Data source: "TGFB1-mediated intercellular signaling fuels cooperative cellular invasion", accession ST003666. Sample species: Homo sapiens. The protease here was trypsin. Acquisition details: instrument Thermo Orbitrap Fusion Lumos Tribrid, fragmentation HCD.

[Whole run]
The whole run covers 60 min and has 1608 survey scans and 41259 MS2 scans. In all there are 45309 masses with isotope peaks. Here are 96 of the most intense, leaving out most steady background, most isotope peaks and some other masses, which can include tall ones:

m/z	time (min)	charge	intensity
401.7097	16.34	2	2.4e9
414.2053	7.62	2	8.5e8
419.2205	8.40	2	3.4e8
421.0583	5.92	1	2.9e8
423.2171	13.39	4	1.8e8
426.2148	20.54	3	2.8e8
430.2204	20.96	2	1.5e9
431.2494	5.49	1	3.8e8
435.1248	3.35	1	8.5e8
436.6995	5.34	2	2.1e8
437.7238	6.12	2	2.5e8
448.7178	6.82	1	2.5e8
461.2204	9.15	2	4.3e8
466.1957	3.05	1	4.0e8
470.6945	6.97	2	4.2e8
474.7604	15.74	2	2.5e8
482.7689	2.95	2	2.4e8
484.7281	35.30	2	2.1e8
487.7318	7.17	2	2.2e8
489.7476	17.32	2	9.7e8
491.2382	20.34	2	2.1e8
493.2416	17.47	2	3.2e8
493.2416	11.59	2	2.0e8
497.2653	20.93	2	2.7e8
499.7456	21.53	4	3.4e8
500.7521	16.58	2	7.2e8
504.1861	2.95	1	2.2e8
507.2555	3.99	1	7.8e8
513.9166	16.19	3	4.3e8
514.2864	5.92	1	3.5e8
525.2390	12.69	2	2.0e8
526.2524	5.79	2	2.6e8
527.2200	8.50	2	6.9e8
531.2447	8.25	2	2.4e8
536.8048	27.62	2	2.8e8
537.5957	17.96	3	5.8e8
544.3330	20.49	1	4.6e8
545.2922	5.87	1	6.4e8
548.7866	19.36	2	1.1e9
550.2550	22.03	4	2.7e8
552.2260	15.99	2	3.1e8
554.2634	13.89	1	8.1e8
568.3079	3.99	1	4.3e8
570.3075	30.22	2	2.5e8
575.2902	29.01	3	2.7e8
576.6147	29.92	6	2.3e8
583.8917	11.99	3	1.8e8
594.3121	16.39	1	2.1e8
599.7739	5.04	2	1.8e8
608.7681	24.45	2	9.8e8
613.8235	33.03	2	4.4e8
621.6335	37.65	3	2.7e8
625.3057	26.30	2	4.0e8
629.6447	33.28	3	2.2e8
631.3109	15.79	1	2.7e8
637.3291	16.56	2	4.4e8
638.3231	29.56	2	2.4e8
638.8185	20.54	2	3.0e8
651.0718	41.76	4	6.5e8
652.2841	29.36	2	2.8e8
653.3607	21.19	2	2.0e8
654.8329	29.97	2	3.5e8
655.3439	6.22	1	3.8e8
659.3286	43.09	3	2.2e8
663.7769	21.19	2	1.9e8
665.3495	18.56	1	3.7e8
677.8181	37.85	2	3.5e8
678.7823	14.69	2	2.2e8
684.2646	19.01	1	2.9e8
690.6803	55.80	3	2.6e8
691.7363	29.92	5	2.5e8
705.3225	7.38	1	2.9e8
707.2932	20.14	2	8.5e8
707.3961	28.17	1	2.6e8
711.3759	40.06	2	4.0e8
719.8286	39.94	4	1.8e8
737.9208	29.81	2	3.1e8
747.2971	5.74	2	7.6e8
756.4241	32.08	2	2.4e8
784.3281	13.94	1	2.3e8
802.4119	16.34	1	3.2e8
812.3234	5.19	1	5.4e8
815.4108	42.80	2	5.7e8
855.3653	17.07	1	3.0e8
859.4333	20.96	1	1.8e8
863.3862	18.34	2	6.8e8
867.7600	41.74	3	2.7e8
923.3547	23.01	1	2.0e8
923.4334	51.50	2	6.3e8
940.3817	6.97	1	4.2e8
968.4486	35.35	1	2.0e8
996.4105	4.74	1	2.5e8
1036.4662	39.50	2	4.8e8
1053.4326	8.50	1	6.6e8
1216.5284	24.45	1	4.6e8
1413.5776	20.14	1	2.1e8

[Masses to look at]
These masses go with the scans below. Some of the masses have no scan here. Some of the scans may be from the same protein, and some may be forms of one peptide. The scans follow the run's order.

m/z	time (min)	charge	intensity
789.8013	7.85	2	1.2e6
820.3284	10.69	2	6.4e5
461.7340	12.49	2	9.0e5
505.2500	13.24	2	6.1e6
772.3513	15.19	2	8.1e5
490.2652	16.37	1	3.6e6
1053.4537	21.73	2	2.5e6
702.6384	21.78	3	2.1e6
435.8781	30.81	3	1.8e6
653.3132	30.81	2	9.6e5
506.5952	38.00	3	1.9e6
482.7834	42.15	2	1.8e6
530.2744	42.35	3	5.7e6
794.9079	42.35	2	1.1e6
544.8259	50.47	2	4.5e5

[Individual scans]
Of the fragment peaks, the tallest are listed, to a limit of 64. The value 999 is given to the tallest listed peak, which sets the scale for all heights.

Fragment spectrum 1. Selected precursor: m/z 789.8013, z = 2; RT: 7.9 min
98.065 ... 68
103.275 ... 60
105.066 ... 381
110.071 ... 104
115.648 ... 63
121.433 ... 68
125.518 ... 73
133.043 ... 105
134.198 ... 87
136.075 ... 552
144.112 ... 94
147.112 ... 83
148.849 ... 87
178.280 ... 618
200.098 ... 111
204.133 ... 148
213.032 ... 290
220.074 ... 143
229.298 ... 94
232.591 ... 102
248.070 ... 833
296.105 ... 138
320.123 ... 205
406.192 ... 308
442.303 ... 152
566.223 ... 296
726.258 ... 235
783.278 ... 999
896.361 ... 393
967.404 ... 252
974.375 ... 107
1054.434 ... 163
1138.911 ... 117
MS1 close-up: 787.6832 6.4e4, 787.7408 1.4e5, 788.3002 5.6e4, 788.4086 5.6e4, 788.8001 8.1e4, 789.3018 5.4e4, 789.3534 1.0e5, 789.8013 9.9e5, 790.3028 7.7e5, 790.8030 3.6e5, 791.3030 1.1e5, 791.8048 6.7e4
What it could be:
- SC(cam)YNSALGC(cam)C(cam)SDGK 99%
Source protein: Agrin (AGRN, O00468)
Explained peaks: y1 = 147.112 | y2 = 204.133 | y4 = 406.192 | y5 = 566.223 | y6 = 726.258 | y7 = 783.278 | y8 = 896.361 | y9 = 967.404 | y10 = 1054.434 | b2 = 248.070 | a2 = 220.074 | C(cam) immonium = 133.043 | Y immonium = 136.075

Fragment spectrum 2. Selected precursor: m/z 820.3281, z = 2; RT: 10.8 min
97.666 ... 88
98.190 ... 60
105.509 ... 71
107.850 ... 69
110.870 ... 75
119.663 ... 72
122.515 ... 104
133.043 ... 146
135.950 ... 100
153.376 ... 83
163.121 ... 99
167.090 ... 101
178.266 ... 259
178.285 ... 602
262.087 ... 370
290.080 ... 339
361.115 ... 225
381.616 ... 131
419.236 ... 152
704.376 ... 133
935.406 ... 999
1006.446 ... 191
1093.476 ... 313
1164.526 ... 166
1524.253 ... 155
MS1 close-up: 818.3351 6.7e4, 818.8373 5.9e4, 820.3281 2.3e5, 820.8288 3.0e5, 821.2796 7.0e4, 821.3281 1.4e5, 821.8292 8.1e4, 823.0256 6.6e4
What it could be:
- C(cam)EADASAPATC(cam)AEMR 90%
Source protein: Agrin (AGRN, O00468)
Explained peaks: y8 = 935.406 | y9 = 1006.446 | y10 = 1093.476 | b2 = 290.080 | b3 = 361.115 | a1 = 133.043 | a2 = 262.087

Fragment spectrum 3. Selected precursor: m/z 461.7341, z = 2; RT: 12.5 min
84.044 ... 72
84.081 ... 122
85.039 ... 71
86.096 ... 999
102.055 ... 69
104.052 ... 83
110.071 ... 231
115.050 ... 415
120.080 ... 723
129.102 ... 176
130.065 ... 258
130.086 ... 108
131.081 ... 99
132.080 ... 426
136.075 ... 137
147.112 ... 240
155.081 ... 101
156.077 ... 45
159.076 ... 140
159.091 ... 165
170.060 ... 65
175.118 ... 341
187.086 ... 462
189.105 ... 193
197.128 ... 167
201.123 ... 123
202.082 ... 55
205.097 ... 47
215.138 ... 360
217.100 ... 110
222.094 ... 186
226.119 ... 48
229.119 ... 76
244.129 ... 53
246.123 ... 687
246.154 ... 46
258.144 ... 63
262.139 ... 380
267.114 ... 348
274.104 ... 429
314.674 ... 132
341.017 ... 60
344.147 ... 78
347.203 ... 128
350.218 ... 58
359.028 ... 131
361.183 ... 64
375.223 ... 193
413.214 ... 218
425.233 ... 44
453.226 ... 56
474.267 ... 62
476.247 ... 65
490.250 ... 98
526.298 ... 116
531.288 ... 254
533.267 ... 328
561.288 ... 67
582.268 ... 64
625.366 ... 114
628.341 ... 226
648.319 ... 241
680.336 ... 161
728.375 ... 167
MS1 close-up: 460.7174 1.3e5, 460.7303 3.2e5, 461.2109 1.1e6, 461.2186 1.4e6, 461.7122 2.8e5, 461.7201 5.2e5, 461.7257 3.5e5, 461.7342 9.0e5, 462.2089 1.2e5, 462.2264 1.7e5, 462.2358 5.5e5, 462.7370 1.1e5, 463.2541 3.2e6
What it could be:
- ELFGETAR 90%
Source protein: Agrin (AGRN, O00468)
Explained peaks: y1 = 175.118 | y2 = 246.154 | y3 = 347.203 | y4 = 476.247 | y5 = 533.267 | y6 = 680.336 | a1 = 102.055 | a2 = 215.138 | E-H2O immonium = 84.044 | L/I immonium = 86.096 | F immonium = 120.080

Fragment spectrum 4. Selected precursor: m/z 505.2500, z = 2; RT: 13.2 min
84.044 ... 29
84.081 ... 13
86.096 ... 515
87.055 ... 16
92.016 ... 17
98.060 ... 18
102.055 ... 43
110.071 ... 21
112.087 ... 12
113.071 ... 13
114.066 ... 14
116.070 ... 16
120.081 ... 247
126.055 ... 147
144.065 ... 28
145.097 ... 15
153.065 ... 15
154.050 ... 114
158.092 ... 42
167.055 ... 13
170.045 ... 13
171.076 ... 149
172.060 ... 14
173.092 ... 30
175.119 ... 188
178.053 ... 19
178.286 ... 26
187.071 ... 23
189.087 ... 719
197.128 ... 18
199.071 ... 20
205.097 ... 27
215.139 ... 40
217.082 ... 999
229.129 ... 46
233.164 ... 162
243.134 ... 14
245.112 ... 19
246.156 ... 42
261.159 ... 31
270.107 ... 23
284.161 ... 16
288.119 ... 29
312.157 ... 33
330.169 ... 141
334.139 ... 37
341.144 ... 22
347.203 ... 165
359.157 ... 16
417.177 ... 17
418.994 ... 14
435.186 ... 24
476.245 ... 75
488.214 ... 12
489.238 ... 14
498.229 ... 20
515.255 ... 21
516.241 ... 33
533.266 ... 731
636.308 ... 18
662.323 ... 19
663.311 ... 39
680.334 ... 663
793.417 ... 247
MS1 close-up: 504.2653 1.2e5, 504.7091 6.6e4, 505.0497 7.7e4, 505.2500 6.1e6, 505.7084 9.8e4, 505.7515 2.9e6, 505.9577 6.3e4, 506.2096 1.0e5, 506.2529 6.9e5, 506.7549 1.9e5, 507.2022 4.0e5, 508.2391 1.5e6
Against scan 3, the neutral mass is about 87.03 Da heavier. The peaks in common include scan 3's y1, y2, y3, y4, y5 and y6.
What it could be:
- SELFGETAR 99%
Source protein: Agrin (AGRN, O00468)
Explained peaks: y1 = 175.119 | y2 = 246.156 | y3 = 347.203 | y4 = 476.245 | y5 = 533.266 | y6 = 680.334 | y7 = 793.417 | b2 = 217.082 | b3 = 330.169 | y1-NH3 = 158.092 | y2-NH3 = 229.129 | y5-H2O = 515.255 | y6-H2O = 662.323 | b2-H2O = 199.071 | b3-H2O = 312.157 | b5-H2O = 516.241 | a2 = 189.087 | int(TA-CO) = 145.097 | int(TA) = 173.092 | int(GE) = 187.071 | int(FG) = 205.097 | int(EL-CO) = 215.139 | int(LF-CO) = 233.164 | int(EL) = 243.134 | int(LF) = 261.159 | int(GET-H2O) = 270.107 | int(GET) = 288.119 | int(FGE) = 334.139 | int(GETA) = 359.157 | int(FGET) = 435.186 | E-H2O immonium = 84.044 | L/I immonium = 86.096 | E immonium = 102.055 | R-NH3 immonium = 112.087 | F immonium = 120.081

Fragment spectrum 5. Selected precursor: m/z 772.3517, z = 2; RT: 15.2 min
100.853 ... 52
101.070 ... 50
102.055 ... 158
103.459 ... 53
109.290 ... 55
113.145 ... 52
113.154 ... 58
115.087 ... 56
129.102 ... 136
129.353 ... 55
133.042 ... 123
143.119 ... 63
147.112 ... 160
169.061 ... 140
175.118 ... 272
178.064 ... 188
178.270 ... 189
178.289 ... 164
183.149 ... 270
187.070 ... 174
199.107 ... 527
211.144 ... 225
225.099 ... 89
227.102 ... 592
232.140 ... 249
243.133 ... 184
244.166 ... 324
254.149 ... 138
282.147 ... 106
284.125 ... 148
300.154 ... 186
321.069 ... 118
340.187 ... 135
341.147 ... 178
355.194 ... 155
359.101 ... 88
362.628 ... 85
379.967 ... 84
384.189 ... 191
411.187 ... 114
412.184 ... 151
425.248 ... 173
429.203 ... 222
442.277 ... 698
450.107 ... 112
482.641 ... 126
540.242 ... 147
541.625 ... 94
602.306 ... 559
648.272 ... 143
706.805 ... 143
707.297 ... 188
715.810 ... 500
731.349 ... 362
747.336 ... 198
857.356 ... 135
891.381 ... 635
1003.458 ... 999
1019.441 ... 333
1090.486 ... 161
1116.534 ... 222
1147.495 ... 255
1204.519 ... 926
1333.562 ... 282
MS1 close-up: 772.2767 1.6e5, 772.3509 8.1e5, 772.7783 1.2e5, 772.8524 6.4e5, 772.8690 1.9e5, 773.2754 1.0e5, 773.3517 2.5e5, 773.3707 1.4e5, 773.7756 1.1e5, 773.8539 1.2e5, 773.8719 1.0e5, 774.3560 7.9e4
What it could be:
- LPEGGAQC(cam)EC(cam)PLGR 99%
Source protein: Agrin (AGRN, O00468)
Explained peaks: y1 = 175.118 | y2 = 232.140 | y4 = 442.277 | y5 = 602.306 | y6 = 731.349 | y7 = 891.381 | y8 = 1019.441 | y9 = 1090.486 | y10 = 1147.495 | y11 = 1204.519 | y12 = 1333.562 | y13(2+) = 715.810 | b2 = 211.144 | b3 = 340.187 | y4-NH3 = 425.248 | y13-H2O(2+) = 706.805 | y13-NH3(2+) = 707.297 | a2 = 183.149 | int(EG-H2O) = 169.061 | int(EG) = 187.070 | int(PE-CO) = 199.107 | int(PE) = 227.102 | int(PEG) = 284.125 | int(PEGG) = 341.147 | int(PEGGA) = 412.184 | int(PEGGAQ) = 540.242 | Q immonium = 101.070 | E immonium = 102.055 | C(cam) immonium = 133.042

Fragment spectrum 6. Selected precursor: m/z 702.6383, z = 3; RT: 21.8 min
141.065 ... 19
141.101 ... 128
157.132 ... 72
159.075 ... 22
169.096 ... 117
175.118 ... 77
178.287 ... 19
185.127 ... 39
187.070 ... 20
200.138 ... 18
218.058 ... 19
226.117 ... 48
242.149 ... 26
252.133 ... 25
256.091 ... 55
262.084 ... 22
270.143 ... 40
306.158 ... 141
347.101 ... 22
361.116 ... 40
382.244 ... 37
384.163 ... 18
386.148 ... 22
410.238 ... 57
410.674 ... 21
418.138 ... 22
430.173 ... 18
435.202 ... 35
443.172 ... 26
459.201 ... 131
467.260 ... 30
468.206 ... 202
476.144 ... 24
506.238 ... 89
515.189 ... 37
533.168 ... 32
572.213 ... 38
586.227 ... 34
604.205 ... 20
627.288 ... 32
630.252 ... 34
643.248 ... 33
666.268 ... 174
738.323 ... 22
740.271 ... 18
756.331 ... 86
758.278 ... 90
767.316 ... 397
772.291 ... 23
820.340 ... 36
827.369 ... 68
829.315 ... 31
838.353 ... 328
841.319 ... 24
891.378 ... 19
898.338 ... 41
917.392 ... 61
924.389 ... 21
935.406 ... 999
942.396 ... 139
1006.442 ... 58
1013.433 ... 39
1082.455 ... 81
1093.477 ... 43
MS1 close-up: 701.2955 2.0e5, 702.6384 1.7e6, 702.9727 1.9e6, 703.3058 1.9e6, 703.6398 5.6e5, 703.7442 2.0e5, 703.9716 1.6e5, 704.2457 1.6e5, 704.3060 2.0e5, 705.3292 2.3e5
Against scan 2, this peptide measures about 466.25 Da heavier. Recurring here: that scan's y8, y9 and y10. Shifted by that mass: scan 2's b2 to 756.331 (b8 here), b3 to 827.369 (b9 here).
What it could be:
- ALGPAGC(cam)EADASAPATC(cam)AEMR 99%
Source protein: Agrin (AGRN, O00468)
Explained peaks: y1 = 175.118 | y2 = 306.158 | y3 = 435.202 | y4 = 506.238 | y5 = 666.268 | y6 = 767.316 | y6(2+) = 384.163 | y7 = 838.353 | y8 = 935.406 | y8(2+) = 468.206 | y9 = 1006.442 | y10 = 1093.477 | b2 = 185.127 | b3 = 242.149 | b5 = 410.238 | b6 = 467.260 | b7 = 627.288 | b8 = 756.331 | b9 = 827.369 | b10 = 942.396 | b11 = 1013.433 | y7-H2O(2+) = 410.674 | y8-H2O = 917.392 | y8-H2O(2+) = 459.201 | b8-H2O = 738.323 | b10-H2O = 924.389 | b12-H2O = 1082.455 | a2 = 157.132 | a5 = 382.244 | int(AS-H2O) = 141.065 | int(PA-CO) = 141.101 | int(AS) = 159.075 | int(PA) = 169.096 | int(AD) = 187.070 | int(GC(cam)) = 218.058 | int(GPA) = 226.117 | int(PAT-H2O) = 252.133 | int(TC(cam)) = 262.084 | int(PAT) = 270.143 | int(GC(cam)E) = 347.101 | int(C(cam)EA) = 361.116 | int(PAGC(cam)) = 386.148 | int(AGC(cam)E) = 418.138 | int(PATC(cam)) = 430.173 | int(C(cam)EAD) = 476.144 | int(PAGC(cam)E) = 515.189 | int(PAGC(cam)EA) = 586.227 | int(PATC(cam)AE) = 630.252

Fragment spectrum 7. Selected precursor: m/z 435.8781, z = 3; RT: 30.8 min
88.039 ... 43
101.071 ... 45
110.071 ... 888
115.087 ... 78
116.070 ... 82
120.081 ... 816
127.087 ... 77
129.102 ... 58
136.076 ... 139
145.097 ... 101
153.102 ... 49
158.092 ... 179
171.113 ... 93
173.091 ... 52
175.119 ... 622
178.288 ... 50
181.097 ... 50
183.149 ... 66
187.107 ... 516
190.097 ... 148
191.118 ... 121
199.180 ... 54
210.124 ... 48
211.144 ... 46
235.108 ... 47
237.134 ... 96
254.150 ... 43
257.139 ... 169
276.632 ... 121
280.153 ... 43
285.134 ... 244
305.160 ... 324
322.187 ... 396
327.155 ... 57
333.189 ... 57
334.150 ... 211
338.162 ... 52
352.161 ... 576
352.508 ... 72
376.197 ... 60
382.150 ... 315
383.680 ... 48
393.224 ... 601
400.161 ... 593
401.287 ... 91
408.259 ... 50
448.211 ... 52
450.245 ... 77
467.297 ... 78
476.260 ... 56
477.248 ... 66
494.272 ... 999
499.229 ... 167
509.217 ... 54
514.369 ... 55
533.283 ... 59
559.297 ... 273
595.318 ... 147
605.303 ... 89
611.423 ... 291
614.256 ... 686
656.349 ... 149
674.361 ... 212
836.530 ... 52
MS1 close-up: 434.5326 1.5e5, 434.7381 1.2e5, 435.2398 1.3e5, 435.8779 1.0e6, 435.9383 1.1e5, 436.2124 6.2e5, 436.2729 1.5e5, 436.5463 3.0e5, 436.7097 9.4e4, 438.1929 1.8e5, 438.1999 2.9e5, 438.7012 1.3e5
What it could be:
- DVHFDPTTAFR 99%
Source protein: Agrin (AGRN, O00468)
Explained peaks: y1 = 175.119 | y2 = 322.187 | y3 = 393.224 | y4 = 494.272 | y5 = 595.318 | b3 = 352.161 | b4 = 499.229 | b5 = 614.256 | y1-NH3 = 158.092 | y2-NH3 = 305.160 | y3-NH3 = 376.197 | y4-H2O = 476.260 | y4-NH3 = 477.248 | y6-H2O = 674.361 | b3-H2O = 334.150 | a1 = 88.039 | a2 = 187.107 | int(TA-CO) = 145.097 | int(TA) = 173.091 | int(VH) = 237.134 | int(HF-CO) = 257.139 | int(HF) = 285.134 | int(HFD) = 400.161 | H immonium = 110.071 | F immonium = 120.081

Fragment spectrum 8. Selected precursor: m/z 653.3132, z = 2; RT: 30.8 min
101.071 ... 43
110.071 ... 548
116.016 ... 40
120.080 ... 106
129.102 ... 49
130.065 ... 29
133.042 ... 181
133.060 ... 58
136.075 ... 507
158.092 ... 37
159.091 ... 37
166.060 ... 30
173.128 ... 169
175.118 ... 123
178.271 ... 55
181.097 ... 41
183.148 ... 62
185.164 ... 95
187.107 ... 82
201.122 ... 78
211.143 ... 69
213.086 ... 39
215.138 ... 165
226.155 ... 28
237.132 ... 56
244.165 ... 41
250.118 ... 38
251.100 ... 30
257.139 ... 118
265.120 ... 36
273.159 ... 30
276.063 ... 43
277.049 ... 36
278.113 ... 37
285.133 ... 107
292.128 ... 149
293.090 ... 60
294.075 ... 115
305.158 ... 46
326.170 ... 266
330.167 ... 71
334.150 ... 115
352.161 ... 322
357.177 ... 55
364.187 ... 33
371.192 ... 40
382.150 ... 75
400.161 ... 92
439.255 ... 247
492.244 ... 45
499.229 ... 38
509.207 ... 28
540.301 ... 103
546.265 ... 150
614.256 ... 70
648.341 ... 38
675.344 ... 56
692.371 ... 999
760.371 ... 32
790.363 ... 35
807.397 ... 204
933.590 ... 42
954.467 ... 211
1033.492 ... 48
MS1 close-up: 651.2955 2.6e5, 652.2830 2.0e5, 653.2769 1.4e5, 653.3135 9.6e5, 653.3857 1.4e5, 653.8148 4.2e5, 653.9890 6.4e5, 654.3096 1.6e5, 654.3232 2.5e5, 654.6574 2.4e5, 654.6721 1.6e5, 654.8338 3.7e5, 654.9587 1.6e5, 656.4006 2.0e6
The same neutral mass as scan 7, in a different charge state and at about the same time. Recurring here: scan 7's b3, b4, b5 and y1.
What it could be:
- DVHFDPTTAFR 99%
Source protein: Agrin (AGRN, O00468)
Explained peaks: y1 = 175.118 | y6 = 692.371 | y7 = 807.397 | y8 = 954.467 | y9(2+) = 546.265 | b3 = 352.161 | b4 = 499.229 | b5 = 614.256 | y1-NH3 = 158.092 | y2-NH3 = 305.158 | y6-NH3 = 675.344 | b3-H2O = 334.150 | a2 = 187.107 | int(DP) = 213.086 | int(VH) = 237.132 | int(HF-CO) = 257.139 | int(HF) = 285.133 | int(PTTA) = 371.192 | int(HFD) = 400.161 | H immonium = 110.071 | F immonium = 120.080

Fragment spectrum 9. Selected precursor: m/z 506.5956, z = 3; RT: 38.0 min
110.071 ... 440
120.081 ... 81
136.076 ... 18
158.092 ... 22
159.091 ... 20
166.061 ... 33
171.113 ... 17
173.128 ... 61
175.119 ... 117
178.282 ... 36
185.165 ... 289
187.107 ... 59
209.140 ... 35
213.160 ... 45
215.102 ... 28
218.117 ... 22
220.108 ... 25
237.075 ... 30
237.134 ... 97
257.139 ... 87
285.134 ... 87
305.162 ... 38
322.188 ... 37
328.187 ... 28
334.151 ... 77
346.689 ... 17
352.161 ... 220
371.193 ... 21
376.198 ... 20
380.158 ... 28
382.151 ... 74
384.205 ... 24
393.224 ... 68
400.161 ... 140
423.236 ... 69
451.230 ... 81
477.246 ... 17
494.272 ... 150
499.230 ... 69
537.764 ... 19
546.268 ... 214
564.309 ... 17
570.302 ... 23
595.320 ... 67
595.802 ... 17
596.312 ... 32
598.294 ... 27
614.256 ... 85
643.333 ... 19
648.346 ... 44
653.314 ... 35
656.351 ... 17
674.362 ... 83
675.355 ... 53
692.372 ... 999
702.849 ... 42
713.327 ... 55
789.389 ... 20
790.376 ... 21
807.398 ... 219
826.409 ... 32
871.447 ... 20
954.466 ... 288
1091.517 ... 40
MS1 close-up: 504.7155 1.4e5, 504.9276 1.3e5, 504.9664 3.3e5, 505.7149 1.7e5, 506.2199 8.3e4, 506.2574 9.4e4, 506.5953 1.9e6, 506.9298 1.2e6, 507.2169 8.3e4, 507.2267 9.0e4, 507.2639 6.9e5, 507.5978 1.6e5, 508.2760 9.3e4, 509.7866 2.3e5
Against scan 7, the neutral mass is about 212.15 Da heavier. Shared peaks include that scan's y1, y2, y3, y4 and y5. Shifted by that mass: that scan's b3 to 564.309 (b5 here), b5 to 826.409 (b7 here).
What it could be:
- IVDVHFDPTTAFR 99%
Source protein: Agrin (AGRN, O00468)
Explained peaks: y1 = 175.119 | y2 = 322.188 | y3 = 393.224 | y4 = 494.272 | y5 = 595.320 | y6 = 692.372 | y6(2+) = 346.689 | y7 = 807.398 | y8 = 954.466 | y9 = 1091.517 | y9(2+) = 546.268 | y10(2+) = 595.802 | y11(2+) = 653.314 | y12(2+) = 702.849 | b2 = 213.160 | b3 = 328.187 | b5 = 564.309 | b7 = 826.409 | y1-NH3 = 158.092 | y2-NH3 = 305.162 | y3-NH3 = 376.198 | y4-NH3 = 477.246 | y6-H2O = 674.362 | y7-H2O = 789.389 | y7-NH3 = 790.376 | a2 = 185.165 | int(VD-CO) = 187.107 | int(VH-CO) = 209.140 | int(VD) = 215.102 | int(VH) = 237.134 | int(HF-CO) = 257.139 | int(HF) = 285.134 | int(DVH) = 352.161 | int(PTTA) = 371.193 | int(VHF) = 384.205 | int(HFD) = 400.161 | int(VDVH) = 451.230 | int(DVHF) = 499.230 | H immonium = 110.071 | F immonium = 120.081

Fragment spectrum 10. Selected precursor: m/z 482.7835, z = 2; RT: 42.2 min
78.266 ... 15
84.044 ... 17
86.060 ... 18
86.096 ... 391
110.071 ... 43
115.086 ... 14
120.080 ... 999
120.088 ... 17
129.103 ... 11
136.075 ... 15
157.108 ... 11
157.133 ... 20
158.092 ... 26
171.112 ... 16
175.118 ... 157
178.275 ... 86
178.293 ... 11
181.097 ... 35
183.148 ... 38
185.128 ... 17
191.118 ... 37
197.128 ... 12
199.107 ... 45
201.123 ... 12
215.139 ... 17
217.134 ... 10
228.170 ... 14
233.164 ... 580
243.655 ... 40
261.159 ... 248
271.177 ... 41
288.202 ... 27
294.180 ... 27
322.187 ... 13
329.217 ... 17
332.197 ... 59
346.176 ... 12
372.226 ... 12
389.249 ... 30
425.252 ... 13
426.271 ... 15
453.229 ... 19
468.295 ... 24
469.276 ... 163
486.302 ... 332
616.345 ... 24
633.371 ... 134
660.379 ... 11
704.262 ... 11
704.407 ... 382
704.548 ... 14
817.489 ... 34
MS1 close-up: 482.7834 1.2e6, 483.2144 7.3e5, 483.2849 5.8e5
What it could be:
- FLAFPTLR 99%
Source protein: Agrin (AGRN, O00468)
Explained peaks: y1 = 175.118 | y2 = 288.202 | y3 = 389.249 | y4 = 486.302 | y4(2+) = 243.655 | y5 = 633.371 | y6 = 704.407 | y7 = 817.489 | b2 = 261.159 | b3 = 332.197 | y1-H2O = 157.108 | y1-NH3 = 158.092 | y2-NH3 = 271.177 | y3-NH3 = 372.226 | y4-H2O = 468.295 | y4-NH3 = 469.276 | y5-NH3 = 616.345 | a2 = 233.164 | int(LA-CO) = 157.133 | int(PT-CO) = 171.112 | int(PT-H2O) = 181.097 | int(LA) = 185.128 | int(TL-H2O) = 197.128 | int(PT) = 199.107 | int(TL) = 215.139 | int(FPT) = 346.176 | L/I immonium = 86.096 | F immonium = 120.080

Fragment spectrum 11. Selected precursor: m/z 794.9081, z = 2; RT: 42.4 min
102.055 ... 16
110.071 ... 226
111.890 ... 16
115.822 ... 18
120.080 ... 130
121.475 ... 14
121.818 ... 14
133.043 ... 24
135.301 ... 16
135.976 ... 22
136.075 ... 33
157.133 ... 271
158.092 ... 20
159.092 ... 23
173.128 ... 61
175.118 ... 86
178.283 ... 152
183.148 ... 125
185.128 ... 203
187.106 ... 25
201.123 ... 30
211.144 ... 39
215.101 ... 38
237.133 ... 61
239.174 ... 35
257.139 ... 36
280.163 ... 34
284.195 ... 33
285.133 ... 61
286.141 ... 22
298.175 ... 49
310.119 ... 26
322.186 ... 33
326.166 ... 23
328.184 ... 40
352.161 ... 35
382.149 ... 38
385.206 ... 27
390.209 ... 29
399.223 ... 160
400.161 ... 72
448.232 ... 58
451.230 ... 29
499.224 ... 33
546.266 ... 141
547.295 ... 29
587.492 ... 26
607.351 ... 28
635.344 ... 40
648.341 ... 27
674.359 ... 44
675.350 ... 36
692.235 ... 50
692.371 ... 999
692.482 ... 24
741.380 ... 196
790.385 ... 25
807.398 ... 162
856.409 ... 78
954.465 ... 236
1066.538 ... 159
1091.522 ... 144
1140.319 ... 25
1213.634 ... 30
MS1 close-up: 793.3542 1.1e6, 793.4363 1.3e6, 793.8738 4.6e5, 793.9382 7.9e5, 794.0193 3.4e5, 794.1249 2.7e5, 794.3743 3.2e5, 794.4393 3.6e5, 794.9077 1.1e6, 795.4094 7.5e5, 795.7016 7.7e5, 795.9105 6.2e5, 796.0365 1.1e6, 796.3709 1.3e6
Relative to scan 9, the neutral mass is about 71.04 Da heavier. Recurring here: scan 9's y1, y2, y6, y7, y8, y9 and y9(2+). Moved by the same mass: that scan's b2 to 284.195 (b3 here), b3 to 399.223 (b4 here), b5 to 635.344 (b6 here).
What it could be:
- AIVDVHFDPTTAFR 99%
Source protein: Agrin (AGRN, O00468)
Explained peaks: y1 = 175.118 | y2 = 322.186 | y6 = 692.371 | y7 = 807.398 | y8 = 954.465 | y9 = 1091.522 | y9(2+) = 546.266 | b2 = 185.128 | b3 = 284.195 | b4 = 399.223 | b6 = 635.344 | y1-NH3 = 158.092 | y6-H2O = 674.359 | y6-NH3 = 675.350 | a2 = 157.133 | a6 = 607.351 | int(VD-CO) = 187.106 | int(VD) = 215.101 | int(VH) = 237.133 | int(HF-CO) = 257.139 | int(HF) = 285.133 | int(IVD) = 328.184 | int(DVH) = 352.161 | int(HFD) = 400.161 | int(VDVH) = 451.230 | H immonium = 110.071 | F immonium = 120.080

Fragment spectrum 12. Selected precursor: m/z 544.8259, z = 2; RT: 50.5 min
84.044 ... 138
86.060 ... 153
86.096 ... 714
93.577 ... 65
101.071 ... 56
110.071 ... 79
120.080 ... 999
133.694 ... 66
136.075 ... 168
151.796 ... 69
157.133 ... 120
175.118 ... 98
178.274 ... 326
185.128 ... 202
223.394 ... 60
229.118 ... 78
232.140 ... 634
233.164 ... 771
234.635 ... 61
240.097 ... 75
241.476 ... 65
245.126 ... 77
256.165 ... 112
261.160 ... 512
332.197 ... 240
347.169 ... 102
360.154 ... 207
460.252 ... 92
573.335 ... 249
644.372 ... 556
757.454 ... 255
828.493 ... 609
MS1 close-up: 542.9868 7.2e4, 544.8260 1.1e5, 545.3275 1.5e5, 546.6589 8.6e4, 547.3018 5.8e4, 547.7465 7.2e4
What it could be:
- FLALALLDGR 99%
Source protein: Agrin (AGRN, O00468)
Explained peaks: y1 = 175.118 | y2 = 232.140 | y3 = 347.169 | y4 = 460.252 | y5 = 573.335 | y6 = 644.372 | y7 = 757.454 | y8 = 828.493 | b2 = 261.160 | b3 = 332.197 | a2 = 233.164 | int(LA-CO) = 157.133 | int(LA) = 185.128 | int(LD) = 229.118 | int(ALA) = 256.165 | L/I immonium = 86.096 | F immonium = 120.080

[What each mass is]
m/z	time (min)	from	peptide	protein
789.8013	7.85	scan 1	SC(cam)YNSALGC(cam)C(cam)SDGK	AGRN
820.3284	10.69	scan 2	C(cam)EADASAPATC(cam)AEMR	AGRN
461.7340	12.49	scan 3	ELFGETAR	AGRN
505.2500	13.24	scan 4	SELFGETAR	AGRN
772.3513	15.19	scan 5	LPEGGAQC(cam)EC(cam)PLGR	AGRN
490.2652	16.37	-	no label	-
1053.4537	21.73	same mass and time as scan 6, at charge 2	ALGPAGC(cam)EADASAPATC(cam)AEMR	AGRN
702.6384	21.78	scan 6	ALGPAGC(cam)EADASAPATC(cam)AEMR	AGRN
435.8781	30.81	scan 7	DVHFDPTTAFR	AGRN
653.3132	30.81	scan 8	DVHFDPTTAFR	AGRN
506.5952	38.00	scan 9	IVDVHFDPTTAFR	AGRN
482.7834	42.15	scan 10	FLAFPTLR	AGRN
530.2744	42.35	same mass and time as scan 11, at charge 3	AIVDVHFDPTTAFR	AGRN
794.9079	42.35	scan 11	AIVDVHFDPTTAFR	AGRN
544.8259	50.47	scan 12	FLALALLDGR	AGRN

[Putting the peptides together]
- Scans 1, 2, 3, 4, 5, 6, 7, 8, 9, 10, 11 and 12: 11 peptides of Agrin (AGRN, O00468). These scans cover residues 885-905, 1104-1117, 1159-1167, 1202-1215, 1382-1389, 1420-1429 and 1606-1619 of its 2068 residues.